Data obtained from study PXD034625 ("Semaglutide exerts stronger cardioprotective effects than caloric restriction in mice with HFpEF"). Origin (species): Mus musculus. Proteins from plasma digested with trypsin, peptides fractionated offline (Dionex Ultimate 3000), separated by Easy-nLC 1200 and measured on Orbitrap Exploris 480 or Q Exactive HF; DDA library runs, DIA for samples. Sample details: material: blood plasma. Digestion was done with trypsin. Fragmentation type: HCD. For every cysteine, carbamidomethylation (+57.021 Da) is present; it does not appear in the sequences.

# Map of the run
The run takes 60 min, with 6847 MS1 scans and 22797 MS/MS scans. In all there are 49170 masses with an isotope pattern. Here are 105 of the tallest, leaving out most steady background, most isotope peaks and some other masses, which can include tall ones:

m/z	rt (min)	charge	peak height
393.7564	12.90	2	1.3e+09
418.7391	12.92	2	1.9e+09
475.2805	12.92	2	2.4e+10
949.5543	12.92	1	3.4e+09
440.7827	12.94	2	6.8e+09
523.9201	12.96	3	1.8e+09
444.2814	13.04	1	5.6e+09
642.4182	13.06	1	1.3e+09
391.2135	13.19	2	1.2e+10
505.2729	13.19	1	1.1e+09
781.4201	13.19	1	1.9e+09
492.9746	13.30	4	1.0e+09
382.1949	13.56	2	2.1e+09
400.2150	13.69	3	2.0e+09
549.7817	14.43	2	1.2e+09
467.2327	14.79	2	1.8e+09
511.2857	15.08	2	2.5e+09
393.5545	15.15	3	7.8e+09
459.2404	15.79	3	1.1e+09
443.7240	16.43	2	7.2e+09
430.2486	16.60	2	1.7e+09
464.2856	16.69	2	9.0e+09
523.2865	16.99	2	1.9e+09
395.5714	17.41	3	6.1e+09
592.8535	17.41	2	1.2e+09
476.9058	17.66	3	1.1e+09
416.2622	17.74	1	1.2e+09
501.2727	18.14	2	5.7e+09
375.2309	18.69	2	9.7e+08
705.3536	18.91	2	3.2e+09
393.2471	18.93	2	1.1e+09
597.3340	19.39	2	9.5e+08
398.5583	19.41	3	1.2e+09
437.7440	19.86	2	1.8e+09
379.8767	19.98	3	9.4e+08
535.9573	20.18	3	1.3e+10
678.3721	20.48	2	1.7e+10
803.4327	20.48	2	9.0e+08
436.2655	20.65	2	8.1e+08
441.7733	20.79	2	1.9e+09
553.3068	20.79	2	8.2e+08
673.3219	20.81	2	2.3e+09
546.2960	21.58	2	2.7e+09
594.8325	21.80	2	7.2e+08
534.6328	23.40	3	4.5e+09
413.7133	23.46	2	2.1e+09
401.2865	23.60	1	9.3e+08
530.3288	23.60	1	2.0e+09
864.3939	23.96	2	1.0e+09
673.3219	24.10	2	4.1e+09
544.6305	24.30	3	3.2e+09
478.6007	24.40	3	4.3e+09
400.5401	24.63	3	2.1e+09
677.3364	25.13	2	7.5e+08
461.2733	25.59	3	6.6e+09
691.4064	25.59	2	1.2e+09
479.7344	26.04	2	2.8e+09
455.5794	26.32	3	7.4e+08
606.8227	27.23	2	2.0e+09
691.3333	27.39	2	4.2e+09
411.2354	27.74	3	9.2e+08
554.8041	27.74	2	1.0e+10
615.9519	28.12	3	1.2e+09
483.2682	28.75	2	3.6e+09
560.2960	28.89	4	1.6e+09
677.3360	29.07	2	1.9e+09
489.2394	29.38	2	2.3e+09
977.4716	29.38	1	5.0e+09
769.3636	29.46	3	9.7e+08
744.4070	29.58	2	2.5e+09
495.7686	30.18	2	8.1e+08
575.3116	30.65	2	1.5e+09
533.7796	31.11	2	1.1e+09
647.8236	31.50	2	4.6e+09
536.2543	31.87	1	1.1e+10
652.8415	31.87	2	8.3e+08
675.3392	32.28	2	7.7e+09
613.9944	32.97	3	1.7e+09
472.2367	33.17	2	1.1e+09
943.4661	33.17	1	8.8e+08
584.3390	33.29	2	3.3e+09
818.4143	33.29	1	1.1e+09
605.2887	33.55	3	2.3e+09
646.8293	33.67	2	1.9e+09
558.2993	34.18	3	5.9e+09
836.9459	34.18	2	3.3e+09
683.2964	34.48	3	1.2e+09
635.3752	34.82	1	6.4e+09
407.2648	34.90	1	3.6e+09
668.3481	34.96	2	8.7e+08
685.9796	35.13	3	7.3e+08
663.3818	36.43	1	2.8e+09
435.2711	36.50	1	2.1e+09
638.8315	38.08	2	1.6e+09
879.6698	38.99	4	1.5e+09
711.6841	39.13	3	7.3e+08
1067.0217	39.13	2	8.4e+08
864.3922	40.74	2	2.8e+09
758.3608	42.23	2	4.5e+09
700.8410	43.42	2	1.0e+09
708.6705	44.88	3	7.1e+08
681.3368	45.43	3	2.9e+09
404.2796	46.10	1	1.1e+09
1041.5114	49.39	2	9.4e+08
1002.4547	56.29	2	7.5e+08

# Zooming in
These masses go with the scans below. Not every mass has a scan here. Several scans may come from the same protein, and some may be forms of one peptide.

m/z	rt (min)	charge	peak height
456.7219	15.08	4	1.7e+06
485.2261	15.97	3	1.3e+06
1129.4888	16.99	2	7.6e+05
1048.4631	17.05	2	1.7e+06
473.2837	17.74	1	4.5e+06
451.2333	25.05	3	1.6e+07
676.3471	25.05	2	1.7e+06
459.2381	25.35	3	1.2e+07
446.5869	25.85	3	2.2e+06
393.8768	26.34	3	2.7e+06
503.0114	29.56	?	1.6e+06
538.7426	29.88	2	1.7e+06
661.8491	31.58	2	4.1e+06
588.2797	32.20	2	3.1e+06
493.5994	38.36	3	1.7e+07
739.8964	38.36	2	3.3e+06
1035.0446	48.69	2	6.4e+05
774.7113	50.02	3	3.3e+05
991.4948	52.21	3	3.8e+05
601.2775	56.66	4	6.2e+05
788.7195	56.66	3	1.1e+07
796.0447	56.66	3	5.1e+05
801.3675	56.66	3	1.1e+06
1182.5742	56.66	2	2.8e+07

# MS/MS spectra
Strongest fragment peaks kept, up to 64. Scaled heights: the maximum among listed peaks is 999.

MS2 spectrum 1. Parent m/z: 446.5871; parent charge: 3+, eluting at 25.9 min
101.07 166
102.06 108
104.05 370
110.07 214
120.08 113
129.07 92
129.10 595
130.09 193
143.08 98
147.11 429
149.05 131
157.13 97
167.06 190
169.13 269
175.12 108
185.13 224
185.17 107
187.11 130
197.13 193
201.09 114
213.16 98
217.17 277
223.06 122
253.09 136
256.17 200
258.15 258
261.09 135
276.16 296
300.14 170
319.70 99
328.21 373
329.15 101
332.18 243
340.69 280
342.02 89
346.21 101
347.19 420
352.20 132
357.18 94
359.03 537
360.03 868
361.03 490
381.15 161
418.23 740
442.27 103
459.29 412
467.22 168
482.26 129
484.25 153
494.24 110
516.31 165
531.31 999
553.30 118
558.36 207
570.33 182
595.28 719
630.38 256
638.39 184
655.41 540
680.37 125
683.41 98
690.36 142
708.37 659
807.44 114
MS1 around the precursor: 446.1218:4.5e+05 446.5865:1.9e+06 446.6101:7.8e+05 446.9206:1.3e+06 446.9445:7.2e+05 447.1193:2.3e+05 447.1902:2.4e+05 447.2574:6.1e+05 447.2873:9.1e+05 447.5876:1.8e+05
Assignment: TLHDQLVLAAEK [0.99]
From: Angiotensinogen (Agt, P11859)
Interpreted peaks:
101.07 166 imm(Q)
102.06 108 imm(E)
104.05 370 ?
110.07 214 imm(H)
120.08 113 ?
129.07 92 ?
129.10 595 y1-H2O
130.09 193 y1-NH3
143.08 98 ?
147.11 429 y1
149.05 131 ?
157.13 97 ?
167.06 190 ?
169.13 269 ?
175.12 108 ?
185.13 224 ?
185.17 107 ?
187.11 130 ?
197.13 193 b2-H2O
201.09 114 ?
213.16 98 ?
217.17 277 ?
223.06 122 ?
253.09 136 ?
256.17 200 int LAA
258.15 258 y2-H2O
261.09 135 ?
276.16 296 y2
300.14 170 ?
319.70 99 ?
328.21 373 ?
329.15 101 ?
332.18 243 ?
340.69 280 ?
342.02 89 ?
346.21 101 ?
347.19 420 y3
352.20 132 b3
357.18 94 int DQL
359.03 537 ?
360.03 868 ?
361.03 490 ?
381.15 161 int HDQ
418.23 740 y4
442.27 103 ?
459.29 412 ?
467.22 168 b4
482.26 129 ?
484.25 153 ?
494.24 110 int LHDQ
516.31 165 ?
531.31 999 y5
553.30 118 ?
558.36 207 ?
570.33 182 ?
595.28 719 b5
630.38 256 y6
638.39 184 ?
655.41 540 ?
680.37 125 a6
683.41 98 ?
690.36 142 b6-H2O
708.37 659 b6
807.44 114 b7

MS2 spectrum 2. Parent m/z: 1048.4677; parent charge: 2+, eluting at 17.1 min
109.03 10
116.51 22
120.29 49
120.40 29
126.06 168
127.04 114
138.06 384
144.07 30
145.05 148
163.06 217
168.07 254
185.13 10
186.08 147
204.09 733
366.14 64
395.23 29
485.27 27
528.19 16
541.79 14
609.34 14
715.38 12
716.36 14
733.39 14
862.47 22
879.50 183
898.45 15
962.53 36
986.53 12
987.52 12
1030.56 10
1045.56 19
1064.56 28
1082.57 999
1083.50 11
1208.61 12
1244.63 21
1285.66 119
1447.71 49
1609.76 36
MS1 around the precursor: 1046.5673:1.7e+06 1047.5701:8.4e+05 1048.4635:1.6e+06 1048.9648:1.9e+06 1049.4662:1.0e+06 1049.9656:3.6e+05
Assignment: LASN(+1216.42)VTFK [0.90]
From: Adhesion G protein-coupled receptor E5 (Adgre5, Q9Z0M6)
Interpreted peaks:
109.03 10 ?
116.51 22 ?
120.29 49 ?
120.40 29 ?
126.06 168 ?
127.04 114 ?
138.06 384 ox HexNAc fragment
144.07 30 ox HexNAc fragment
145.05 148 ?
163.06 217 ?
168.07 254 ox HexNAc-2H2O
185.13 10 b2
186.08 147 ox HexNAc-H2O
204.09 733 ox HexNAc
366.14 64 ox HexHexNAc
395.23 29 y3
485.27 27 b5
528.19 16 ox Hex2HexNAc
541.79 14 Y1^2+
609.34 14 ?
715.38 12 b7-H2O
716.36 14 b7-NH3
733.39 14 b7
862.47 22 ?
879.50 183 Y0
898.45 15 ?
962.53 36 ?
986.53 12 ?
987.52 12 ?
1030.56 10 ?
1045.56 19 ?
1064.56 28 ?
1082.57 999 Y1
1083.50 11 ?
1208.61 12 ?
1244.63 21 ?
1285.66 119 Y2
1447.71 49 Y3
1609.76 36 Y4

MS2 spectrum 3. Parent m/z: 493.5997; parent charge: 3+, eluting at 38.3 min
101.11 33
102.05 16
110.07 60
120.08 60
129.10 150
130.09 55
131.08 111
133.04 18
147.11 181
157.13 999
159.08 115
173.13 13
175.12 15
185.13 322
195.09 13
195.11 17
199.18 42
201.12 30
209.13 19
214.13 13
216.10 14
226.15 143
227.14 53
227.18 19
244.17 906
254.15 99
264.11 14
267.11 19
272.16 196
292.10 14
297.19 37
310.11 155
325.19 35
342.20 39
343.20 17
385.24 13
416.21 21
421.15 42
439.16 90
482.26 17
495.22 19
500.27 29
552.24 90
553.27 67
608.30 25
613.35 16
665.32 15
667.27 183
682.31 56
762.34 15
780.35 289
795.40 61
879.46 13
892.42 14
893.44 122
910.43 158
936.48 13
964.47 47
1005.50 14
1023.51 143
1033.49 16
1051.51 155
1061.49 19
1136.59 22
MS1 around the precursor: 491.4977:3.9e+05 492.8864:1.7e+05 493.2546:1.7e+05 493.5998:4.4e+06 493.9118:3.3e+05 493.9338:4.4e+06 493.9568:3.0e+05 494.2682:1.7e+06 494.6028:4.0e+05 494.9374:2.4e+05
Assignment: ALSAILDIEHGDPK [0.99]
From: Platelet-activating factor acetylhydrolase (Pla2g7, Q60963)
Interpreted peaks:
101.11 33 imm(K)
102.05 16 imm(E)
110.07 60 imm(H)
120.08 60 ?
129.10 150 y1-H2O
130.09 55 y1-NH3
131.08 111 int SA-CO
133.04 18 ?
147.11 181 y1
157.13 999 a2
159.08 115 int SA
173.13 13 int LS-CO
175.12 15 ?
185.13 322 b2
195.09 13 int HG
195.11 17 ?
199.18 42 int IL-CO
201.12 30 int LS
209.13 19 ?
214.13 13 ?
216.10 14 ?
226.15 143 y2-H2O
227.14 53 y2-NH3
227.18 19 int IL
244.17 906 y2
254.15 99 b3-H2O
264.11 14 ?
267.11 19 int EH
272.16 196 b3
292.10 14 ?
297.19 37 ?
310.11 155 int HGD
325.19 35 b4-H2O
342.20 39 int ILD
343.20 17 b4
385.24 13 int LSAI
416.21 21 y4
421.15 42 ?
439.16 90 int EHGD
482.26 17 ?
495.22 19 int DIEH
500.27 29 ?
552.24 90 ?
553.27 67 y5
608.30 25 ?
613.35 16 ?
665.32 15 ?
667.27 183 ?
682.31 56 y6
762.34 15 ?
780.35 289 ?
795.40 61 y7
879.46 13 ?
892.42 14 y8-H2O
893.44 122 ?
910.43 158 y8
936.48 13 ?
964.47 47 ?
1005.50 14 y9-H2O
1023.51 143 y9
1033.49 16 ?
1051.51 155 ?
1061.49 19 ?
1136.59 22 y10

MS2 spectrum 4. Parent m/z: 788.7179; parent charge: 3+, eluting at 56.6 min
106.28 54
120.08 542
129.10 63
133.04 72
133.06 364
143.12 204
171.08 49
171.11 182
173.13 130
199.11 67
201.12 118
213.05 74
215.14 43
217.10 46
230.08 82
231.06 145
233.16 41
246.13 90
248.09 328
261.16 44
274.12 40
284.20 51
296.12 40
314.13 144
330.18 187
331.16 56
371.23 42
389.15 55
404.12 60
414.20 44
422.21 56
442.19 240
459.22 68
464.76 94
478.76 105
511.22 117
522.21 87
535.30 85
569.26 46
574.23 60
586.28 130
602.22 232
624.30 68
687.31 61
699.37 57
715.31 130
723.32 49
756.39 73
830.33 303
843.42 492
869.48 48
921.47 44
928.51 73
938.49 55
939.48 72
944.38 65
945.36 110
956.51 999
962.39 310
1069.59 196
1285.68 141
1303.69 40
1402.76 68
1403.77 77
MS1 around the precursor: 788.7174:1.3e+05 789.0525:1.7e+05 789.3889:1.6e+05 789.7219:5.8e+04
Assignment: SLGLKDDNIIFSVPTDQCIDN [0.90]
From: Neutrophil gelatinase-associated lipocalin (Lcn2, P11672)
Interpreted peaks:
106.28 54 ?
120.08 542 imm(F)
129.10 63 ?
133.04 72 imm(C(cam))
133.06 364 y1
143.12 204 int LG-CO
171.08 49 ?
171.11 182 int LG
173.13 130 a2
199.11 67 int PT
201.12 118 b2
213.05 74 ?
215.14 43 ?
217.10 46 ?
230.08 82 y2-H2O
231.06 145 y2-NH3
233.16 41 int IF-CO
246.13 90 int CI-CO
248.09 328 y2
261.16 44 int IF
274.12 40 int CI
284.20 51 int LGL
296.12 40 int PTD-H2O
314.13 144 int PTD
330.18 187 ?
331.16 56 ?
371.23 42 b4
389.15 55 int CID
404.12 60 int DQC
414.20 44 ?
422.21 56 b8^2+
442.19 240 int PTDQ
459.22 68 ?
464.76 94 ?
478.76 105 b9^2+
511.22 117 ?
522.21 87 ?
535.30 85 b10^2+
569.26 46 ?
574.23 60 ?
586.28 130 ?
602.22 232 int PTDQC
624.30 68 ?
687.31 61 ?
699.37 57 ?
715.31 130 int PTDQCI
723.32 49 ?
756.39 73 ?
830.33 303 ?
843.42 492 b8
869.48 48 ?
921.47 44 ?
928.51 73 a9
938.49 55 b9-H2O
939.48 72 b9-NH3
944.38 65 y8-H2O
945.36 110 y8-NH3
956.51 999 b9
962.39 310 y8
1069.59 196 b10
1285.68 141 b12-H2O
1303.69 40 b12
1402.76 68 b13
1403.77 77 b13 M+1

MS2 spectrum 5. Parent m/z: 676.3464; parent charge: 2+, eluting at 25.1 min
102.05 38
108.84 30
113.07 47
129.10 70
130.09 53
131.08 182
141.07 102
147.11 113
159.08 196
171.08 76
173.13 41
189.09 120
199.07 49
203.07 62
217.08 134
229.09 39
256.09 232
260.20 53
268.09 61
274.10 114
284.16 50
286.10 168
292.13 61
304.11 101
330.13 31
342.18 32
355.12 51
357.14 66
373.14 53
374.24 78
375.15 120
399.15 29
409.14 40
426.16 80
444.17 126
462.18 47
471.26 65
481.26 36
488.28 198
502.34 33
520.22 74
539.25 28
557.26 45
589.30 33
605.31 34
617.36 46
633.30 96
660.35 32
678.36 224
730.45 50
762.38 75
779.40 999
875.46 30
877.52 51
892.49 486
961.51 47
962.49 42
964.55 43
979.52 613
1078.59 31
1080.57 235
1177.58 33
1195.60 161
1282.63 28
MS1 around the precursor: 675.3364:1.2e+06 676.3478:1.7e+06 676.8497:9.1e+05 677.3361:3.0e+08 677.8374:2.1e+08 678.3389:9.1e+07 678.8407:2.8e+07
Assignment: GSENSFIDLGGKK [0.90]
From: Fibrinogen-like protein 1 (Fgl1, A0A0R4J0E1)
Interpreted peaks:
102.05 38 imm(E)
108.84 30 ?
113.07 47 ?
129.10 70 y1-H2O
130.09 53 y1-NH3
131.08 182 ?
141.07 102 ?
147.11 113 y1
159.08 196 ?
171.08 76 ?
173.13 41 ?
189.09 120 ?
199.07 49 ?
203.07 62 ?
217.08 134 ?
229.09 39 ?
256.09 232 b3-H2O
260.20 53 ?
268.09 61 ?
274.10 114 b3
284.16 50 ?
286.10 168 ?
292.13 61 ?
304.11 101 ?
330.13 31 ?
342.18 32 ?
355.12 51 ?
357.14 66 ?
373.14 53 ?
374.24 78 ?
375.15 120 ?
399.15 29 ?
409.14 40 ?
426.16 80 ?
444.17 126 ?
462.18 47 ?
471.26 65 ?
481.26 36 ?
488.28 198 ?
502.34 33 y5
520.22 74 ?
539.25 28 ?
557.26 45 ?
589.30 33 ?
605.31 34 ?
617.36 46 y6
633.30 96 ?
660.35 32 ?
678.36 224 ?
730.45 50 y7
762.38 75 ?
779.40 999 ?
875.46 30 ?
877.52 51 y8
892.49 486 ?
961.51 47 ?
962.49 42 ?
964.55 43 y9
979.52 613 ?
1078.59 31 y10
1080.57 235 ?
1177.58 33 ?
1195.60 161 ?
1282.63 28 ?

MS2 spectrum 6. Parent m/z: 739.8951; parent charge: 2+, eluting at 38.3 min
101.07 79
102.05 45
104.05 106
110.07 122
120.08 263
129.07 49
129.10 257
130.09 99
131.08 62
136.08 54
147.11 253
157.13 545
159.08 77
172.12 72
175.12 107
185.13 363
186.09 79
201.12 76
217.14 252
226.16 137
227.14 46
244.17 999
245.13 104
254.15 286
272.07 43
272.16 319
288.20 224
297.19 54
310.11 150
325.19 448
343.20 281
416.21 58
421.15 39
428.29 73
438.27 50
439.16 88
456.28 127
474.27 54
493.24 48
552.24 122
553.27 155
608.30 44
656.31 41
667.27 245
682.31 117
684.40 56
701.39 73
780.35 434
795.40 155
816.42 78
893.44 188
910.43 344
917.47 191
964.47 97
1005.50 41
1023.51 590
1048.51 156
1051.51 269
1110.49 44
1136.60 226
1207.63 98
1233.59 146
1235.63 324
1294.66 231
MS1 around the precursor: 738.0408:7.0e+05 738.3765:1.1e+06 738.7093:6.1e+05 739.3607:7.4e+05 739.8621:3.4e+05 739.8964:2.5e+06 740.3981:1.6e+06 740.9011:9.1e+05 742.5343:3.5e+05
Same neutral mass as scan 3, at another charge and at about the same time. Shared peaks include that scan's y2, y4, y5, y6, y7, y8, y9 and y10.
Assignment: ALSAILDIEHGDPK [0.99]
From: Platelet-activating factor acetylhydrolase (Pla2g7, Q60963)
Interpreted peaks:
101.07 79 ?
102.05 45 imm(E)
104.05 106 ?
110.07 122 imm(H)
120.08 263 ?
129.07 49 ?
129.10 257 y1-H2O
130.09 99 y1-NH3
131.08 62 int SA-CO
136.08 54 ?
147.11 253 y1
157.13 545 a2
159.08 77 int SA
172.12 72 ?
175.12 107 ?
185.13 363 b2
186.09 79 ?
201.12 76 int LS
217.14 252 ?
226.16 137 y2-H2O
227.14 46 y2-NH3
244.17 999 y2
245.13 104 ?
254.15 286 b3-H2O
272.07 43 ?
272.16 319 b3
288.20 224 ?
297.19 54 ?
310.11 150 int HGD
325.19 448 b4-H2O
343.20 281 b4
416.21 58 y4
421.15 39 ?
428.29 73 a5
438.27 50 b5-H2O
439.16 88 int EHGD
456.28 127 b5
474.27 54 ?
493.24 48 ?
552.24 122 ?
553.27 155 y5
608.30 44 ?
656.31 41 ?
667.27 245 ?
682.31 117 y6
684.40 56 b7
701.39 73 ?
780.35 434 ?
795.40 155 y7
816.42 78 ?
893.44 188 ?
910.43 344 y8
917.47 191 ?
964.47 97 ?
1005.50 41 y9-H2O
1023.51 590 y9
1048.51 156 ?
1051.51 269 ?
1110.49 44 ?
1136.60 226 y10
1207.63 98 y11
1233.59 146 ?
1235.63 324 b12
1294.66 231 y12

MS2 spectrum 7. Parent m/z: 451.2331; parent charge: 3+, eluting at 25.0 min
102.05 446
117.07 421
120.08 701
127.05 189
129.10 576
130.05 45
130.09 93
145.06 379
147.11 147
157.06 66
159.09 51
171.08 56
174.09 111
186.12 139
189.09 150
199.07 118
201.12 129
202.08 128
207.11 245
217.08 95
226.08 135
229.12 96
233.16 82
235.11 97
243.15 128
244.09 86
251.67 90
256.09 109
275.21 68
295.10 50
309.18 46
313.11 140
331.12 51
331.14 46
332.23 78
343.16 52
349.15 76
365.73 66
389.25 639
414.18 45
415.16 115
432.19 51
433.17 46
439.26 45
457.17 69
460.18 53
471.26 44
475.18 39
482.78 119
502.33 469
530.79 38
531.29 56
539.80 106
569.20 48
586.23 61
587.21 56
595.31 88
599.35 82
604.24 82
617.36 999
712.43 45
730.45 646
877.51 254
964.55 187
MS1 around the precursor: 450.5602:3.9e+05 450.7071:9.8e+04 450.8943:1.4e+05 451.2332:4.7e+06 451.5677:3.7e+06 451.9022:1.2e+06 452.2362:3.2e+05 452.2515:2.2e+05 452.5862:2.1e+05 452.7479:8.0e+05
Same neutral mass as scan 5, at another charge and at about the same time. The peaks in common include scan 5's y1, y5, y6, y7, y8 and y9.
Assignment: GSENSFIDLGGKK [0.99]
From: Fibrinogen-like protein 1 (Fgl1, A0A0R4J0E1)
Interpreted peaks:
102.05 446 imm(E)
117.07 421 a2
120.08 701 imm(F)
127.05 189 b2-H2O
129.10 576 y1-H2O
130.05 45 ?
130.09 93 y1-NH3
145.06 379 b2
147.11 147 y1
157.06 66 ?
159.09 51 ?
171.08 56 ?
174.09 111 int NS-CO
186.12 139 int GK
189.09 150 int SE-CO
199.07 118 int SE-H2O
201.12 129 int ID-CO
202.08 128 int NS
207.11 245 int SF-CO
217.08 95 int SE
226.08 135 int EN-H2O
229.12 96 int ID
233.16 82 ?
235.11 97 int SF
243.15 128 int GGK
244.09 86 int EN
251.67 90 y5^2+
256.09 109 b3-H2O
275.21 68 y2
295.10 50 ?
309.18 46 y6^2+
313.11 140 int SEN-H2O
331.12 51 int SEN
331.14 46 int NSF-H2O
332.23 78 y3
343.16 52 int DLGG
349.15 76 int NSF
365.73 66 y7^2+
389.25 639 y4
414.18 45 ?
415.16 115 ?
432.19 51 ?
433.17 46 ?
439.26 45 y8^2+
457.17 69 b5-H2O
460.18 53 ?
471.26 44 ?
475.18 39 b5
482.78 119 y9^2+
502.33 469 y5
530.79 38 y10-H2O^2+
531.29 56 y10-NH3^2+
539.80 106 y10^2+
569.20 48 ?
586.23 61 ?
587.21 56 ?
595.31 88 y11-H2O^2+
599.35 82 y6-H2O
604.24 82 b6-H2O
617.36 999 y6
712.43 45 y7-H2O
730.45 646 y7
877.51 254 y8
964.55 187 y9

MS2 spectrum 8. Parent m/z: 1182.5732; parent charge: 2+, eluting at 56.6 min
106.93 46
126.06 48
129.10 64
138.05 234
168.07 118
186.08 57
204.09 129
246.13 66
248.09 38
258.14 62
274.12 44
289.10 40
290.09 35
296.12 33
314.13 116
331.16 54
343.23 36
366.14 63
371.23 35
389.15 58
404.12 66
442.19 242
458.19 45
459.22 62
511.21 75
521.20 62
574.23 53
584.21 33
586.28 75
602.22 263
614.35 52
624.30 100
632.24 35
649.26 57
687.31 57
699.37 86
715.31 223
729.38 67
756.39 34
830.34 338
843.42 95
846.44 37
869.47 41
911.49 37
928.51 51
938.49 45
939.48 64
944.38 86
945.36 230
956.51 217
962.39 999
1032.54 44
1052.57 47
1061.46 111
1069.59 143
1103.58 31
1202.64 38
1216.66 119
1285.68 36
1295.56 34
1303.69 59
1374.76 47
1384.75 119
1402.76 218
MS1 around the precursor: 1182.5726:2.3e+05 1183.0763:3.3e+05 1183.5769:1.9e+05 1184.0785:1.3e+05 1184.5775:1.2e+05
Same neutral mass as scan 4, at another charge and at about the same time. Recurring here: that scan's b4, b8, b9, b10, b12, b13, y2 and y8.
Assignment: SLGLKDDNIIFSVPTDQCIDN [0.99]
From: Neutrophil gelatinase-associated lipocalin (Lcn2, P11672)
Interpreted peaks:
106.93 46 ?
126.06 48 ?
129.10 64 ?
138.05 234 ?
168.07 118 ?
186.08 57 ?
204.09 129 ?
246.13 66 int CI-CO
248.09 38 y2
258.14 62 b3
274.12 44 int CI
289.10 40 int QC
290.09 35 ?
296.12 33 int PTD-H2O
314.13 116 int PTD
331.16 54 ?
343.23 36 a4
366.14 63 ?
371.23 35 b4
389.15 58 int CID
404.12 66 int DQC
442.19 242 int PTDQ
458.19 45 int DDNI
459.22 62 ?
511.21 75 ?
521.20 62 y4
574.23 53 ?
584.21 33 ?
586.28 75 ?
602.22 263 int PTDQC
614.35 52 b6
624.30 100 ?
632.24 35 y5-NH3
649.26 57 y5
687.31 57 ?
699.37 86 ?
715.31 223 int PTDQCI
729.38 67 b7
756.39 34 ?
830.34 338 ?
843.42 95 b8
846.44 37 ?
869.47 41 ?
911.49 37 ?
928.51 51 a9
938.49 45 b9-H2O
939.48 64 b9-NH3
944.38 86 y8-H2O
945.36 230 y8-NH3
956.51 217 b9
962.39 999 y8
1032.54 44 ?
1052.57 47 b10-NH3
1061.46 111 y9
1069.59 143 b10
1103.58 31 ?
1202.64 38 ?
1216.66 119 b11
1285.68 36 b12-H2O
1295.56 34 y11
1303.69 59 b12
1374.76 47 a13
1384.75 119 b13-H2O
1402.76 218 b13

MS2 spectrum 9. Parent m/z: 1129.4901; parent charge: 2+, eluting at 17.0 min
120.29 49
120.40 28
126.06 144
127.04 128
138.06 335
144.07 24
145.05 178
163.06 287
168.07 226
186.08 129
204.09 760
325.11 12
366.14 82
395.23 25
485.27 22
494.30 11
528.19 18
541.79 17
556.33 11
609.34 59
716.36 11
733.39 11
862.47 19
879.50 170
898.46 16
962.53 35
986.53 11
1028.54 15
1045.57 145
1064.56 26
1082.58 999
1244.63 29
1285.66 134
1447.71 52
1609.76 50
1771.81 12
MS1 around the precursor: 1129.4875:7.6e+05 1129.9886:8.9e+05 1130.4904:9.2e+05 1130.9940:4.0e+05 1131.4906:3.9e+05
Assignment: LASN(+1378.48)VTFK [0.90]
From: Adhesion G protein-coupled receptor E5 (Adgre5, Q9Z0M6)
Interpreted peaks:
120.29 49 ?
120.40 28 ?
126.06 144 ?
127.04 128 ?
138.06 335 ox HexNAc fragment
144.07 24 ox HexNAc fragment
145.05 178 ?
163.06 287 ?
168.07 226 ox HexNAc-2H2O
186.08 129 ox HexNAc-H2O
204.09 760 ox HexNAc
325.11 12 ?
366.14 82 ox HexHexNAc
395.23 25 y3
485.27 22 b5
494.30 11 y4
528.19 18 ox Hex2HexNAc
541.79 17 Y1^2+
556.33 11 ?
609.34 59 ?
716.36 11 b7-NH3
733.39 11 b7
862.47 19 ?
879.50 170 Y0
898.46 16 ?
962.53 35 ?
986.53 11 ?
1028.54 15 ?
1045.57 145 ?
1064.56 26 ?
1082.58 999 Y1
1244.63 29 ?
1285.66 134 Y2
1447.71 52 Y3
1609.76 50 Y4
1771.81 12 Y5

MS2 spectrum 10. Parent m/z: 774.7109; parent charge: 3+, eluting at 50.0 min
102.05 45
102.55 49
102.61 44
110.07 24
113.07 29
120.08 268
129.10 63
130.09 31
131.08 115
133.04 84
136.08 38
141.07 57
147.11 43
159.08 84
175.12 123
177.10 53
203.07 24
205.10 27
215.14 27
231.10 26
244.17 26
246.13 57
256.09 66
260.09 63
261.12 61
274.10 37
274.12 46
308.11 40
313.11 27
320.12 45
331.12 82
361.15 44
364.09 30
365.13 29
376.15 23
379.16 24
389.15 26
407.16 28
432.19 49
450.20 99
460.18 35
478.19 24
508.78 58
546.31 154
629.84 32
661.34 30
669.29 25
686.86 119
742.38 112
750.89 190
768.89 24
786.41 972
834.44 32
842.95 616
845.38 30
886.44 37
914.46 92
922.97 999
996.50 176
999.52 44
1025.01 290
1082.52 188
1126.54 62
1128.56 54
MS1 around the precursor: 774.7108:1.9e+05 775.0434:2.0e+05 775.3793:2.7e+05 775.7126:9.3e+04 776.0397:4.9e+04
Assignment: ASDGFCIAQNIELIEDSQRR [0.99]
From: Lymphocyte antigen 6C1 (Ly6c1, P0CW02) (or a close relative)
Interpreted peaks:
102.05 45 imm(E)
102.55 49 ?
102.61 44 ?
110.07 24 ?
113.07 29 ?
120.08 268 imm(F)
129.10 63 ?
130.09 31 ?
131.08 115 a2
133.04 84 imm(C(cam))
136.08 38 ?
141.07 57 b2-H2O
147.11 43 ?
159.08 84 b2
175.12 123 y1
177.10 53 int GF-CO
203.07 24 int SD
205.10 27 int GF
215.14 27 ?
231.10 26 ?
244.17 26 ?
246.13 57 int CI-CO
256.09 66 b3-H2O
260.09 63 int SDG
261.12 61 ?
274.10 37 b3
274.12 46 int CI
308.11 40 int FC
313.11 27 b4-H2O
320.12 45 int DGF
331.12 82 b4
361.15 44 ?
364.09 30 ?
365.13 29 int GFC
376.15 23 ?
379.16 24 ?
389.15 26 ?
407.16 28 int SDGF
432.19 49 ?
450.20 99 a5
460.18 35 b5-H2O
478.19 24 b5
508.78 58 y8^2+
546.31 154 y4
629.84 32 y10^2+
661.34 30 y5
669.29 25 ?
686.86 119 y11^2+
742.38 112 y12-NH3^2+
750.89 190 y12^2+
768.89 24 ?
786.41 972 y13^2+
834.44 32 y14-NH3^2+
842.95 616 y14^2+
845.38 30 ?
886.44 37 y7-NH3
914.46 92 y15-NH3^2+
922.97 999 y15^2+
996.50 176 y16^2+
999.52 44 y8-NH3
1025.01 290 y17^2+
1082.52 188 y18^2+
1126.54 62 ?
1128.56 54 y9-NH3

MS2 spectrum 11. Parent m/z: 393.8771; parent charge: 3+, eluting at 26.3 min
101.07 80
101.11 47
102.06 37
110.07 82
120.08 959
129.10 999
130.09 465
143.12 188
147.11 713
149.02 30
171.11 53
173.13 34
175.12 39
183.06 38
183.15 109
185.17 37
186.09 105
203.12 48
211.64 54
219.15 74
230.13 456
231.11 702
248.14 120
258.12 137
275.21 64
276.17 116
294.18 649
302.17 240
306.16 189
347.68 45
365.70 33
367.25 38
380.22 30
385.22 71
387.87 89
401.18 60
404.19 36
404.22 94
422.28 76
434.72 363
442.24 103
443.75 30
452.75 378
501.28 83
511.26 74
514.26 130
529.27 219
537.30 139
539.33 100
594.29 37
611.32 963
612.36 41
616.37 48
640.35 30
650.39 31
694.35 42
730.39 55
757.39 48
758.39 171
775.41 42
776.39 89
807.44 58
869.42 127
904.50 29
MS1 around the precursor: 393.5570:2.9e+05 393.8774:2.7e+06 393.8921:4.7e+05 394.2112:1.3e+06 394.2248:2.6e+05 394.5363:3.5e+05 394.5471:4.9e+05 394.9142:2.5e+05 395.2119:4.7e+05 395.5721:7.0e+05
Assignment: QFPIREDFK [0.99]
From: Heparin cofactor 2 (Serpind1, P49182)
Interpreted peaks:
101.07 80 a1
101.11 47 imm(K)
102.06 37 imm(E)
110.07 82 ?
120.08 959 imm(F)
129.10 999 y1-H2O
130.09 465 y1-NH3
143.12 188 ?
147.11 713 y1
149.02 30 ?
171.11 53 ?
173.13 34 ?
175.12 39 ?
183.06 38 ?
183.15 109 ?
185.17 37 ?
186.09 105 ?
203.12 48 ?
211.64 54 ?
219.15 74 ?
230.13 456 ?
231.11 702 ?
248.14 120 a2
258.12 137 b2-H2O
275.21 64 ?
276.17 116 y2-H2O
294.18 649 y2
302.17 240 y7^3+
306.16 189 ?
347.68 45 y5^2+
365.70 33 ?
367.25 38 int PIR
380.22 30 ?
385.22 71 ?
387.87 89 precursor-H2O^3+
401.18 60 int RED
404.19 36 ?
404.22 94 y6^2+
422.28 76 ?
434.72 363 b7-H2O^2+
442.24 103 ?
443.75 30 y7-H2O^2+
452.75 378 y7^2+
501.28 83 ?
511.26 74 ?
514.26 130 int IRED
529.27 219 ?
537.30 139 ?
539.33 100 ?
594.29 37 ?
611.32 963 int PIRED
612.36 41 ?
616.37 48 ?
640.35 30 ?
650.39 31 ?
694.35 42 y5
730.39 55 ?
757.39 48 ?
758.39 171 int PIREDF
775.41 42 ?
776.39 89 ?
807.44 58 y6
869.42 127 b7-NH3
904.50 29 y7

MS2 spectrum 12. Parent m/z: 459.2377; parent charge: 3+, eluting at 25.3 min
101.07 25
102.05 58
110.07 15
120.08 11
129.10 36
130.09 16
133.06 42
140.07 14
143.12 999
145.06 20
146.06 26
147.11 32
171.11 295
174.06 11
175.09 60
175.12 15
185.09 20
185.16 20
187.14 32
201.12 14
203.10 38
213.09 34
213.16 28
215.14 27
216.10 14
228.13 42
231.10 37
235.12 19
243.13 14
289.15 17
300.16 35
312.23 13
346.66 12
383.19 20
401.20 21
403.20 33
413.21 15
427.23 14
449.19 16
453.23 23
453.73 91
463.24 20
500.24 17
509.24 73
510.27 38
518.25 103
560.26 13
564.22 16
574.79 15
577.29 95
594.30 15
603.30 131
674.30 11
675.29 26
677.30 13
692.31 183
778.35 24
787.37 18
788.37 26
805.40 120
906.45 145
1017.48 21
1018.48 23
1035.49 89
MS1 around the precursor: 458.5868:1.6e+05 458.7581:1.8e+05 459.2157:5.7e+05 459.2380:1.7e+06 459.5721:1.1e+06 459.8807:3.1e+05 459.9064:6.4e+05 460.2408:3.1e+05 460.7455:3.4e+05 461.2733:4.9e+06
Assignment: GLGLETLDNCRK [0.99]
From: N-acetylglucosamine-1-phosphotransferase subunit gamma (Gnptg, Q6S5C2)
Interpreted peaks:
101.07 25 ?
102.05 58 imm(E)
110.07 15 ?
120.08 11 ?
129.10 36 y1-H2O
130.09 16 y1-NH3
133.06 42 ?
140.07 14 ?
143.12 999 a2
145.06 20 ?
146.06 26 ?
147.11 32 y1
171.11 295 b2
174.06 11 ?
175.09 60 ?
175.12 15 ?
185.09 20 ?
185.16 20 ?
187.14 32 int TL-CO
201.12 14 ?
203.10 38 int ET-CO
213.09 34 int ET-H2O
213.16 28 ?
215.14 27 int TL
216.10 14 ?
228.13 42 b3
231.10 37 int ET
235.12 19 ?
243.13 14 int LE
289.15 17 y4^2+
300.16 35 int GLE
312.23 13 ?
346.66 12 y5^2+
383.19 20 ?
401.20 21 int GLET
403.20 33 y6^2+
413.21 15 ?
427.23 14 ?
449.19 16 ?
453.23 23 precursor-H2O^3+
453.73 91 y7^2+
463.24 20 y3
500.24 17 ?
509.24 73 y8-H2O^2+
510.27 38 ?
518.25 103 y8^2+
560.26 13 y4-NH3
564.22 16 ?
574.79 15 y9^2+
577.29 95 y4
594.30 15 y10-H2O^2+
603.30 131 y10^2+
674.30 11 y5-H2O
675.29 26 y5-NH3
677.30 13 ?
692.31 183 y5
778.35 24 ?
787.37 18 ?
788.37 26 y6-NH3
805.40 120 y6
906.45 145 y7
1017.48 21 y8-H2O
1018.48 23 y8-H2O M+1
1035.49 89 y8

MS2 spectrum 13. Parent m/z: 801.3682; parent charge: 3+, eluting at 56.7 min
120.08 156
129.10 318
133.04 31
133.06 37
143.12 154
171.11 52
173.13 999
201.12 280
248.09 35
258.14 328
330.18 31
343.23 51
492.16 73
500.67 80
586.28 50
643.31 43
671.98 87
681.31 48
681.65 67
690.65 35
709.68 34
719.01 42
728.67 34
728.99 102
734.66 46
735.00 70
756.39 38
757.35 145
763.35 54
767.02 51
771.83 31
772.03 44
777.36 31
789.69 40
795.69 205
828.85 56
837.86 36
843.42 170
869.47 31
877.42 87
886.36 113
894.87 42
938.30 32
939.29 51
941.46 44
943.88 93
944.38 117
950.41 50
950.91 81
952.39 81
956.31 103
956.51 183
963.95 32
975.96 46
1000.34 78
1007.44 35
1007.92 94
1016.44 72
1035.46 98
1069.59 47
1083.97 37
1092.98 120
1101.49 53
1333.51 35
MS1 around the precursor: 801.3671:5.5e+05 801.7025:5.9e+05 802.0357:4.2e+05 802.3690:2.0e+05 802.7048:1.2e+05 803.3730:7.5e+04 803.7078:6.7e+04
Compared with scan 4, the neutral mass is about 37.95 Da heavier. Recurring here: scan 4's b2, b8, b9, b10, y1 and y2. Shifted by that mass: that scan's y8 to 1000.34.
Assignment: SLGLKDDNIIFSVPTDQCIDN, carrying a calcium ion in place of two protons (+37.947 Da) at an undetermined site [0.90]
From: Neutrophil gelatinase-associated lipocalin (Lcn2, P11672)
Interpreted peaks:
120.08 156 imm(F)
129.10 318 ?
133.04 31 imm(C(cam))
133.06 37 y1
143.12 154 int LG-CO
171.11 52 int LG
173.13 999 a2
201.12 280 b2
248.09 35 y2
258.14 328 b3
330.18 31 ?
343.23 51 ?
492.16 73 ?
500.67 80 ?
586.28 50 ?
643.31 43 ?
671.98 87 ?
681.31 48 ?
681.65 67 ?
690.65 35 ?
709.68 34 ?
719.01 42 ?
728.67 34 ?
728.99 102 ?
734.66 46 y19^3+
735.00 70 y19^3+ M+1
756.39 38 ?
757.35 145 ?
763.35 54 ?
767.02 51 ?
771.83 31 ?
772.03 44 ?
777.36 31 ?
789.69 40 ?
795.69 205 precursor-NH3^3+
828.85 56 ?
837.86 36 ?
843.42 170 b8
869.47 31 ?
877.42 87 b16^2+
886.36 113 ?
894.87 42 ?
938.30 32 ?
939.29 51 ?
941.46 44 b17^2+
943.88 93 ?
944.38 117 ?
950.41 50 ?
950.91 81 ?
952.39 81 ?
956.31 103 ?
956.51 183 b9
963.95 32 ?
975.96 46 ?
1000.34 78 y8
1007.44 35 y17-H2O^2+
1007.92 94 y17-NH3^2+
1016.44 72 y17^2+
1035.46 98 ?
1069.59 47 b10
1083.97 37 ?
1092.98 120 y19-NH3^2+
1101.49 53 y19^2+
1333.51 35 y11

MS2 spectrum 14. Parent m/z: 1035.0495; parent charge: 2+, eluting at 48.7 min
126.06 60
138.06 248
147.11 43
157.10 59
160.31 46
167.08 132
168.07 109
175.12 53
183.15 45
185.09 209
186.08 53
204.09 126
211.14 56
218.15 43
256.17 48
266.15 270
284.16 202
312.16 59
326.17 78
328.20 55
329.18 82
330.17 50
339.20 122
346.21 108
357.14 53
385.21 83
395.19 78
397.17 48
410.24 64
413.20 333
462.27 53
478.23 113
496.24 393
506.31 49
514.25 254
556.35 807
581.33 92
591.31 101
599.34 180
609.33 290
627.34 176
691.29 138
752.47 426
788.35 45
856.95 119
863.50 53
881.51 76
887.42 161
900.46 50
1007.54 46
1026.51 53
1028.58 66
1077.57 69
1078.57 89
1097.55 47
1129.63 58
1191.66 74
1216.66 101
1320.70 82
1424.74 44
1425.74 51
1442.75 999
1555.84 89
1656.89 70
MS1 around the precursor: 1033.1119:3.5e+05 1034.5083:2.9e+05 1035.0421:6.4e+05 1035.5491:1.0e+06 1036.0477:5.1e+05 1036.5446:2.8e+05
Assignment: PSVETLPESTFEPVPIQAK [0.99]
From: Angiotensinogen (Agt, P11859)
Interpreted peaks:
126.06 60 ?
138.06 248 ?
147.11 43 y1
157.10 59 a2
160.31 46 ?
167.08 132 b2-H2O
168.07 109 ?
175.12 53 ?
183.15 45 int LP-CO
185.09 209 b2
186.08 53 ?
204.09 126 ?
211.14 56 int LP
218.15 43 y2
256.17 48 a3
266.15 270 b3-H2O
284.16 202 b3
312.16 59 int VET-H2O
326.17 78 int EPV
328.20 55 y3-H2O
329.18 82 y3-NH3
330.17 50 int VET
339.20 122 int PIQ
346.21 108 y3
357.14 53 ?
385.21 83 a4
395.19 78 b4-H2O
397.17 48 ?
410.24 64 int PIQA
413.20 333 b4
462.27 53 ?
478.23 113 ?
496.24 393 b5-H2O
506.31 49 ?
514.25 254 b5
556.35 807 y5
581.33 92 ?
591.31 101 ?
599.34 180 a6
609.33 290 b6-H2O
627.34 176 b6
691.29 138 int PESTFE
752.47 426 y7
788.35 45 ?
856.95 119 ?
863.50 53 y8-H2O
881.51 76 y8
887.42 161 ?
900.46 50 ?
1007.54 46 ?
1026.51 53 ?
1028.58 66 y9
1077.57 69 ?
1078.57 89 ?
1097.55 47 ?
1129.63 58 y10
1191.66 74 ?
1216.66 101 y11
1320.70 82 ?
1424.74 44 y13-H2O
1425.74 51 y13-NH3
1442.75 999 y13
1555.84 89 y14
1656.89 70 y15

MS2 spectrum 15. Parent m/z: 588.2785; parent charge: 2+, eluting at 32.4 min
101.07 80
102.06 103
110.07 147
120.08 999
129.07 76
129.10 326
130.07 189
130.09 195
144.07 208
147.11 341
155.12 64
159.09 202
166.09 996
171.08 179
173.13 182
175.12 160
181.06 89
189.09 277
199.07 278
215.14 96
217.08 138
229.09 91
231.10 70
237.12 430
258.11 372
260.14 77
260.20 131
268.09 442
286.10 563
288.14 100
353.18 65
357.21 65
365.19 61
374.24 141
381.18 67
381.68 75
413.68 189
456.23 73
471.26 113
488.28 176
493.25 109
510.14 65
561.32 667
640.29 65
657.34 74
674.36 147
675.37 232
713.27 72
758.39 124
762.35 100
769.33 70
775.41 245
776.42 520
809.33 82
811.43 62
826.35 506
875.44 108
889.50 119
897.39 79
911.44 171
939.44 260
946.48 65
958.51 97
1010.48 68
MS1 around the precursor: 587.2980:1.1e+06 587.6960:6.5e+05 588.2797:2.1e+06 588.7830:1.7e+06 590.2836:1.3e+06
Assignment: unidentified

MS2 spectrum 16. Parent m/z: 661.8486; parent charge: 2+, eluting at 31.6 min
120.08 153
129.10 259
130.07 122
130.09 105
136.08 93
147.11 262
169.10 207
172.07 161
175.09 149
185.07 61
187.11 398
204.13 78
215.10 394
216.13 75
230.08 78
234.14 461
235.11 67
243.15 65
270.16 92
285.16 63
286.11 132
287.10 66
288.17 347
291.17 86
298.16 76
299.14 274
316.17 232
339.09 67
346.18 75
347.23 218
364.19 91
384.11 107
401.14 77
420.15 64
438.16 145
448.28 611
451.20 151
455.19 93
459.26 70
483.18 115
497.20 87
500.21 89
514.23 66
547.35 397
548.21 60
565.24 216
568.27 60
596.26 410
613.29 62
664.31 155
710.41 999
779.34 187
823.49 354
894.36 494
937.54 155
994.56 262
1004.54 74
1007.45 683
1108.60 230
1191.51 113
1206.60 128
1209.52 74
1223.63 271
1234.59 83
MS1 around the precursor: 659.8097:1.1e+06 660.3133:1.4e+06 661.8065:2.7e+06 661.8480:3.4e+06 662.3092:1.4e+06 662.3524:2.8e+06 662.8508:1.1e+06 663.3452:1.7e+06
Assignment: VDNGNIYVTLSK [0.99]
From: Rieske domain-containing protein (Rfesd, Q8K2P6)
Interpreted peaks:
120.08 153 ?
129.10 259 y1-H2O
130.07 122 ?
130.09 105 y1-NH3
136.08 93 imm(Y)
147.11 262 y1
169.10 207 ?
172.07 161 int NG
175.09 149 ?
185.07 61 ?
187.11 398 a2
204.13 78 ?
215.10 394 b2
216.13 75 y2-H2O
230.08 78 int DN
234.14 461 y2
235.11 67 ?
243.15 65 ?
270.16 92 ?
285.16 63 int GNI
286.11 132 int NGN
287.10 66 int DNG
288.17 347 ?
291.17 86 ?
298.16 76 ?
299.14 274 ?
316.17 232 ?
339.09 67 ?
346.18 75 int YVT-H2O
347.23 218 y3
364.19 91 int YVT
384.11 107 ?
401.14 77 int DNGN
420.15 64 ?
438.16 145 ?
448.28 611 y4
451.20 151 ?
455.19 93 ?
459.26 70 ?
483.18 115 b5-NH3
497.20 87 ?
500.21 89 b5
514.23 66 ?
547.35 397 y5
548.21 60 ?
565.24 216 ?
568.27 60 ?
596.26 410 ?
613.29 62 b6
664.31 155 ?
710.41 999 y6
779.34 187 ?
823.49 354 y7
894.36 494 ?
937.54 155 y8
994.56 262 y9
1004.54 74 ?
1007.45 683 ?
1108.60 230 y10
1191.51 113 ?
1206.60 128 y11-NH3
1209.52 74 ?
1223.63 271 y11
1234.59 83 ?

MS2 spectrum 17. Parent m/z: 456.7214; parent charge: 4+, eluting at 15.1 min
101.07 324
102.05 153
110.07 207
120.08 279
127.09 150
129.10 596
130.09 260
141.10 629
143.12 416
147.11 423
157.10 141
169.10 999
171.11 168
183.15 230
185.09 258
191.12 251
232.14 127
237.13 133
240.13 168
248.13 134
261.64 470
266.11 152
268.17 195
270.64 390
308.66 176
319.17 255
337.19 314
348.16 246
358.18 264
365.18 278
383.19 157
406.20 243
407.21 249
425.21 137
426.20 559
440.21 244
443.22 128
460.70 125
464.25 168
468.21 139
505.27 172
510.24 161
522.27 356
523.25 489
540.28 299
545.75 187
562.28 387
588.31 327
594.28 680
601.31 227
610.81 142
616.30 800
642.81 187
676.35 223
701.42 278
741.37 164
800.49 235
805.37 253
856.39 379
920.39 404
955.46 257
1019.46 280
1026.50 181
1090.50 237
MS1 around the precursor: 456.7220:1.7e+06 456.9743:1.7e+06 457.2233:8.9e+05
Assignment: QKEGPPPAVDGM(+15.99)HVW(+31.99)K [0.90]
From: Prenylcysteine oxidase 1 (Pcyox1, Q9CQF9)
Interpreted peaks:
101.07 324 a1
102.05 153 imm(E)
110.07 207 imm(H)
120.08 279 b2-H2O^2+
127.09 150 ?
129.10 596 y1-H2O
130.09 260 y1-NH3
141.10 629 int PA-CO
143.12 416 int AV-CO
147.11 423 y1
157.10 141 ?
169.10 999 int PA
171.11 168 int AV
183.15 230 ?
185.09 258 b3-NH3^2+
191.12 251 ?
232.14 127 ?
237.13 133 int HV
240.13 168 b2-NH3
248.13 134 ?
261.64 470 b5-H2O^2+
266.11 152 ?
268.17 195 int PAV
270.64 390 b5^2+
308.66 176 ?
319.17 255 b6^2+
337.19 314 ?
348.16 246 y2-NH3
358.18 264 ?
365.18 278 y2
383.19 157 int PAVD
406.20 243 ?
407.21 249 ?
425.21 137 b4-H2O
426.20 559 b4-NH3
440.21 244 int PAVDG
443.22 128 b4
460.70 125 y7^2+
464.25 168 y3
468.21 139 ?
505.27 172 ?
510.24 161 y8^2+
522.27 356 b5-H2O
523.25 489 y14^3+
540.28 299 b5
545.75 187 y9^2+
562.28 387 y10-CH4SO^2+
588.31 327 ?
594.28 680 y10^2+
601.31 227 y4
610.81 142 y11-CH4SO^2+
616.30 800 ?
642.81 187 y11^2+
676.35 223 ?
701.42 278 ?
741.37 164 y6-CH4SO
800.49 235 ?
805.37 253 y6
856.39 379 y7-CH4SO
920.39 404 y7
955.46 257 y8-CH4SO
1019.46 280 y8
1026.50 181 y9-CH4SO
1090.50 237 y9

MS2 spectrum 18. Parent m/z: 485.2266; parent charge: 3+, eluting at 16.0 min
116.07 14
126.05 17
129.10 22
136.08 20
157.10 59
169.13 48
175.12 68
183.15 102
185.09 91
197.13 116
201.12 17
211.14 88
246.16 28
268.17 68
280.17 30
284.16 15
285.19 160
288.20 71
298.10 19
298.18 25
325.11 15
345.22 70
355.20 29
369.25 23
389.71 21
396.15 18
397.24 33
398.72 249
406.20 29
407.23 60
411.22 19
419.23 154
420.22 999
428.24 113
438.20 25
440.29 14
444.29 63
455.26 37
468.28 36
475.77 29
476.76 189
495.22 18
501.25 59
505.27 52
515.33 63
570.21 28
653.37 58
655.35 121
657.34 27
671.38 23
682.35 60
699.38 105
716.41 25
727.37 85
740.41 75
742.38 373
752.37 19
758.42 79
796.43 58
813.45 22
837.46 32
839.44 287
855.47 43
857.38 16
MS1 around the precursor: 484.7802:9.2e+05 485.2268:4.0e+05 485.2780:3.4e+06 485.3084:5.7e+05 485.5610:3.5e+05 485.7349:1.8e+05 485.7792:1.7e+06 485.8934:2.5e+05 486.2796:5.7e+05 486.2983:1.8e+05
Assignment: CHSANLNGVYYR [0.90]
From: Fibrinogen-like protein 1 (Fgl1, A0A0R4J0E1)
Interpreted peaks:
116.07 14 ?
126.05 17 ?
129.10 22 ?
136.08 20 imm(Y)
157.10 59 ?
169.13 48 ?
175.12 68 y1
183.15 102 ?
185.09 91 ?
197.13 116 ?
201.12 17 ?
211.14 88 ?
246.16 28 ?
268.17 68 ?
280.17 30 ?
284.16 15 ?
285.19 160 ?
288.20 71 ?
298.10 19 b2
298.18 25 ?
325.11 15 ?
345.22 70 ?
355.20 29 ?
369.25 23 ?
389.71 21 ?
396.15 18 ?
397.24 33 ?
398.72 249 ?
406.20 29 ?
407.23 60 ?
411.22 19 ?
419.23 154 ?
420.22 999 ?
428.24 113 ?
438.20 25 ?
440.29 14 ?
444.29 63 ?
455.26 37 ?
468.28 36 ?
475.77 29 ?
476.76 189 ?
495.22 18 ?
501.25 59 y3
505.27 52 ?
515.33 63 ?
570.21 28 b5
653.37 58 ?
655.35 121 ?
657.34 27 y5
671.38 23 ?
682.35 60 ?
699.38 105 ?
716.41 25 ?
727.37 85 ?
740.41 75 ?
742.38 373 ?
752.37 19 ?
758.42 79 ?
796.43 58 ?
813.45 22 ?
837.46 32 ?
839.44 287 ?
855.47 43 ?
857.38 16 ?

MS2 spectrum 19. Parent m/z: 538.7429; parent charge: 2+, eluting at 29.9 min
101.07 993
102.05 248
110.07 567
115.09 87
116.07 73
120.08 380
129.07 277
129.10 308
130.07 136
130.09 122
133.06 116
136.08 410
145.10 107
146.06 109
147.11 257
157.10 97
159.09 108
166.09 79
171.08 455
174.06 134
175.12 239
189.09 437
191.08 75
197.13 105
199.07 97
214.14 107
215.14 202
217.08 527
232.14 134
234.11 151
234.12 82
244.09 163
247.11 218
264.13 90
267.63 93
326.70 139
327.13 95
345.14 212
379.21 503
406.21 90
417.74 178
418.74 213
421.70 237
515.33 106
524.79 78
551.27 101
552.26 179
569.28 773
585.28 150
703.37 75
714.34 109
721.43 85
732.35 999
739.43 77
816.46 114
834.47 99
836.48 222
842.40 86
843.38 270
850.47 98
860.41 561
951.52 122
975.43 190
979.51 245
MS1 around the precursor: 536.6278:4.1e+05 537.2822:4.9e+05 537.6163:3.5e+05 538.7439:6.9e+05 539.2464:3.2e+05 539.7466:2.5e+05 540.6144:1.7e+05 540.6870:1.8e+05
Assignment: TDQYW(+3.99)GRF [0.90]
From: Cathepsin B (Ctsb, P10605)
Interpreted peaks:
101.07 993 imm(Q)
102.05 248 ?
110.07 567 ?
115.09 87 ?
116.07 73 ?
120.08 380 imm(F)
129.07 277 ?
129.10 308 ?
130.07 136 ?
130.09 122 ?
133.06 116 ?
136.08 410 imm(Y)
145.10 107 ?
146.06 109 ?
147.11 257 ?
157.10 97 ?
159.09 108 imm(W)
166.09 79 y1
171.08 455 ?
174.06 134 ?
175.12 239 ?
189.09 437 a2
191.08 75 ?
197.13 105 ?
199.07 97 b2-H2O
214.14 107 ?
215.14 202 ?
217.08 527 b2
232.14 134 ?
234.11 151 ?
234.12 82 ?
244.09 163 int DQ
247.11 218 ?
264.13 90 ?
267.63 93 ?
326.70 139 ?
327.13 95 b3-H2O
345.14 212 b3
379.21 503 y3
406.21 90 ?
417.74 178 ?
418.74 213 ?
421.70 237 ?
515.33 106 ?
524.79 78 ?
551.27 101 y4-H2O
552.26 179 y4-NH3
569.28 773 y4
585.28 150 ?
703.37 75 ?
714.34 109 ?
721.43 85 ?
732.35 999 y5
739.43 77 ?
816.46 114 ?
834.47 99 ?
836.48 222 ?
842.40 86 ?
843.38 270 y6-NH3
850.47 98 ?
860.41 561 y6
951.52 122 ?
975.43 190 y7
979.51 245 ?

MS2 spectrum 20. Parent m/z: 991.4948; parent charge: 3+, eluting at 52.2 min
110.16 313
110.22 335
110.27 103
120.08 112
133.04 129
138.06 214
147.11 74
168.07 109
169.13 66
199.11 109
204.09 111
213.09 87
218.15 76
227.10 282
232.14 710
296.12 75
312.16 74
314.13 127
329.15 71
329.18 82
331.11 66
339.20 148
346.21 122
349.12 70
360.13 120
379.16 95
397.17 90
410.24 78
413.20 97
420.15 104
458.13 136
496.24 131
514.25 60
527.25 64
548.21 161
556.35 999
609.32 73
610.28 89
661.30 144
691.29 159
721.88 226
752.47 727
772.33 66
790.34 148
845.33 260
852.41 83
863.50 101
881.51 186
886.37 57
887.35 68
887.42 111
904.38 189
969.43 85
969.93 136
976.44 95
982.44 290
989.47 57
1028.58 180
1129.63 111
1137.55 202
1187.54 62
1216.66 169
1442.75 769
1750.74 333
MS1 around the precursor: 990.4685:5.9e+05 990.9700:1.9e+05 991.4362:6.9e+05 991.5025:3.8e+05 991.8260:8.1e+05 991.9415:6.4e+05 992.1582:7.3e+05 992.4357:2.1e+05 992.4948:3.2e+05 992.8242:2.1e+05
Compared with scan 14, the neutral mass is about 903.38 Da heavier. The peaks in common include scan 14's y3, y5, y7, y8, y9, y10, y11 and y13. Moved by the same mass: scan 14's b3 to 1187.54 (b11 here).
Assignment: STCAQLENPSVETLPESTFEPVPIQAK [0.99]
From: Angiotensinogen (Agt, P11859)
Interpreted peaks:
110.16 313 ?
110.22 335 ?
110.27 103 ?
120.08 112 imm(F)
133.04 129 imm(C(cam))
138.06 214 ?
147.11 74 y1
168.07 109 ?
169.13 66 ?
199.11 109 int PE-CO
204.09 111 ?
213.09 87 ?
218.15 76 y2
227.10 282 int PE
232.14 710 ?
296.12 75 int PES-H2O
312.16 74 ?
314.13 127 int PES
329.15 71 ?
329.18 82 y3-NH3
331.11 66 b3-H2O
339.20 148 int PIQ
346.21 122 y3
349.12 70 b3
360.13 120 int CAQ
379.16 95 ?
397.17 90 ?
410.24 78 int PIQA
413.20 97 int PSVE
420.15 104 b4
458.13 136 ?
496.24 131 ?
514.25 60 int PSVET
527.25 64 ?
548.21 161 b5
556.35 999 y5
609.32 73 ?
610.28 89 ?
661.30 144 b6
691.29 159 int PESTFE
721.88 226 y13^2+
752.47 727 y7
772.33 66 b7-H2O
790.34 148 b7
845.33 260 ?
852.41 83 ?
863.50 101 y8-H2O
881.51 186 y8
886.37 57 b8-H2O
887.35 68 ?
887.42 111 ?
904.38 189 b8
969.43 85 ?
969.93 136 ?
976.44 95 ?
982.44 290 ?
989.47 57 ?
1028.58 180 y9
1129.63 111 y10
1137.55 202 ?
1187.54 62 b11
1216.66 169 y11
1442.75 769 y13
1750.74 333 ?

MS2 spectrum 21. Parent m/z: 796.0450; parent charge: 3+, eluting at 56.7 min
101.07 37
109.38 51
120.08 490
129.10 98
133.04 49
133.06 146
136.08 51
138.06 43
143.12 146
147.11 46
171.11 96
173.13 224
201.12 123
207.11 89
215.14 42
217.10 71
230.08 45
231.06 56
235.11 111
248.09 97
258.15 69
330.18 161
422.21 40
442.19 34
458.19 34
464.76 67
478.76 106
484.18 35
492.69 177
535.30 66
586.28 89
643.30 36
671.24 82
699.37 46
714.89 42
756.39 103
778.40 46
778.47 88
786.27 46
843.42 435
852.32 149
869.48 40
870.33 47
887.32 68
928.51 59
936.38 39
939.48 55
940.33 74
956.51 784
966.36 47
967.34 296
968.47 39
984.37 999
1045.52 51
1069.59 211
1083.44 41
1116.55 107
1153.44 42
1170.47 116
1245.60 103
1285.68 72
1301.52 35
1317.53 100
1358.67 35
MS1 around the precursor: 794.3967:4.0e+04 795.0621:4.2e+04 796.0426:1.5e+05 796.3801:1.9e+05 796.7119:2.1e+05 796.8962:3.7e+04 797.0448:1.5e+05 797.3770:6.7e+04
Against scan 4, this peptide measures about 21.98 Da heavier. The peaks in common include scan 4's b2, b8, b8^2+, b9, b9^2+, b10, b10^2+ and y1. Shifted by that mass: scan 4's y8 to 984.37.
Assignment: SLGLKDDNIIFSVPTDQCIDN and a sodium ion in place of a proton (+21.982 Da), position not fixed by the fragments [0.90]
From: Neutrophil gelatinase-associated lipocalin (Lcn2, P11672)
Interpreted peaks:
101.07 37 imm(Q)
109.38 51 ?
120.08 490 imm(F)
129.10 98 ?
133.04 49 imm(C(cam))
133.06 146 y1
136.08 51 ?
138.06 43 ?
143.12 146 int LG-CO
147.11 46 ?
171.11 96 int LG
173.13 224 a2
201.12 123 b2
207.11 89 int FS-CO
215.14 42 ?
217.10 71 int FS-H2O
230.08 45 int DN
231.06 56 int DD
235.11 111 int FS
248.09 97 ?
258.15 69 b3
330.18 161 ?
422.21 40 b8^2+
442.19 34 int PTDQ
458.19 34 int DDNI
464.76 67 ?
478.76 106 b9^2+
484.18 35 ?
492.69 177 ?
535.30 66 b10^2+
586.28 89 ?
643.30 36 ?
671.24 82 y5
699.37 46 ?
714.89 42 ?
756.39 103 ?
778.40 46 ?
778.47 88 ?
786.27 46 y6
843.42 435 b8
852.32 149 ?
869.48 40 ?
870.33 47 ?
887.32 68 y7
928.51 59 a9
936.38 39 ?
939.48 55 b9-NH3
940.33 74 ?
956.51 784 b9
966.36 47 y8-H2O
967.34 296 y8-NH3
968.47 39 ?
984.37 999 y8
1045.52 51 ?
1069.59 211 b10
1083.44 41 y9
1116.55 107 ?
1153.44 42 y10-NH3
1170.47 116 y10
1245.60 103 ?
1285.68 72 b12-H2O
1301.52 35 ?
1317.53 100 y11
1358.67 35 ?

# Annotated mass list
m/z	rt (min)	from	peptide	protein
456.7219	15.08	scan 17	QKEGPPPAVDGM(+15.99)HVW(+31.99)K	Pcyox1
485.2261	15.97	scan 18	CHSANLNGVYYR	Fgl1
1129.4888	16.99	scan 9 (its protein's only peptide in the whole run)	LASN(+1378.48)VTFK	Adgre5 (rests on one peptide)
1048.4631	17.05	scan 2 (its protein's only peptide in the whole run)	LASN(+1216.42)VTFK	Adgre5 (rests on one peptide)
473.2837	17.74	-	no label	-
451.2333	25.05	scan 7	GSENSFIDLGGKK	Fgl1
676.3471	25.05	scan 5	GSENSFIDLGGKK	Fgl1
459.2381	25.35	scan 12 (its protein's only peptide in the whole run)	GLGLETLDNCRK	Gnptg (rests on one peptide)
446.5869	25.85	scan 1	TLHDQLVLAAEK	Agt
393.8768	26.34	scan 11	QFPIREDFK	Serpind1
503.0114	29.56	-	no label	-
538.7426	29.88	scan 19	TDQYW(+3.99)GRF	Ctsb
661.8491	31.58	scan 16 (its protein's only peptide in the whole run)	VDNGNIYVTLSK	Rfesd (rests on one peptide)
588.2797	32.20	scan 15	no label	-
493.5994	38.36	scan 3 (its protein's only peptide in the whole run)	ALSAILDIEHGDPK	Pla2g7 (rests on one peptide)
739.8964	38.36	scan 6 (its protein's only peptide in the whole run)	ALSAILDIEHGDPK	Pla2g7 (rests on one peptide)
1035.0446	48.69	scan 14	PSVETLPESTFEPVPIQAK	Agt
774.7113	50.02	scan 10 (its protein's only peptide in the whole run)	ASDGFCIAQNIELIEDSQRR	Ly6c1 (or a close relative) (rests on one peptide)
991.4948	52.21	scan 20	STCAQLENPSVETLPESTFEPVPIQAK	Agt
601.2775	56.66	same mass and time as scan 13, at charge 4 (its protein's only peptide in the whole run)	SLGLKDDNIIFSVPTDQCIDN + a calcium ion in place of two protons (+37.947 Da) (site open)	Lcn2 (rests on one peptide)
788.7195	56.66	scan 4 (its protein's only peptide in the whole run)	SLGLKDDNIIFSVPTDQCIDN	Lcn2 (rests on one peptide)
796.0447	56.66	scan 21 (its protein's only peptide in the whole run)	SLGLKDDNIIFSVPTDQCIDN and a sodium ion in place of a proton (+21.982 Da), position not fixed by the fragments	Lcn2 (rests on one peptide)
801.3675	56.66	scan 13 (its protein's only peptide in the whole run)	SLGLKDDNIIFSVPTDQCIDN, carrying a calcium ion in place of two protons (+37.947 Da) at an undetermined site	Lcn2 (rests on one peptide)
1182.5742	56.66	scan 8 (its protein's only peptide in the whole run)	SLGLKDDNIIFSVPTDQCIDN	Lcn2 (rests on one peptide)

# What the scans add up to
- Scans 1, 14 and 20: 3 peptides of Angiotensinogen (Agt, P11859). These scans cover residues 40-66 and 74-85 of its 477 residues.
- Scans 5, 7 and 18: 2 peptides of Fibrinogen-like protein 1 (Fgl1, A0A0R4J0E1). These scans cover residues 68-80 and 263-274 of its 314 residues.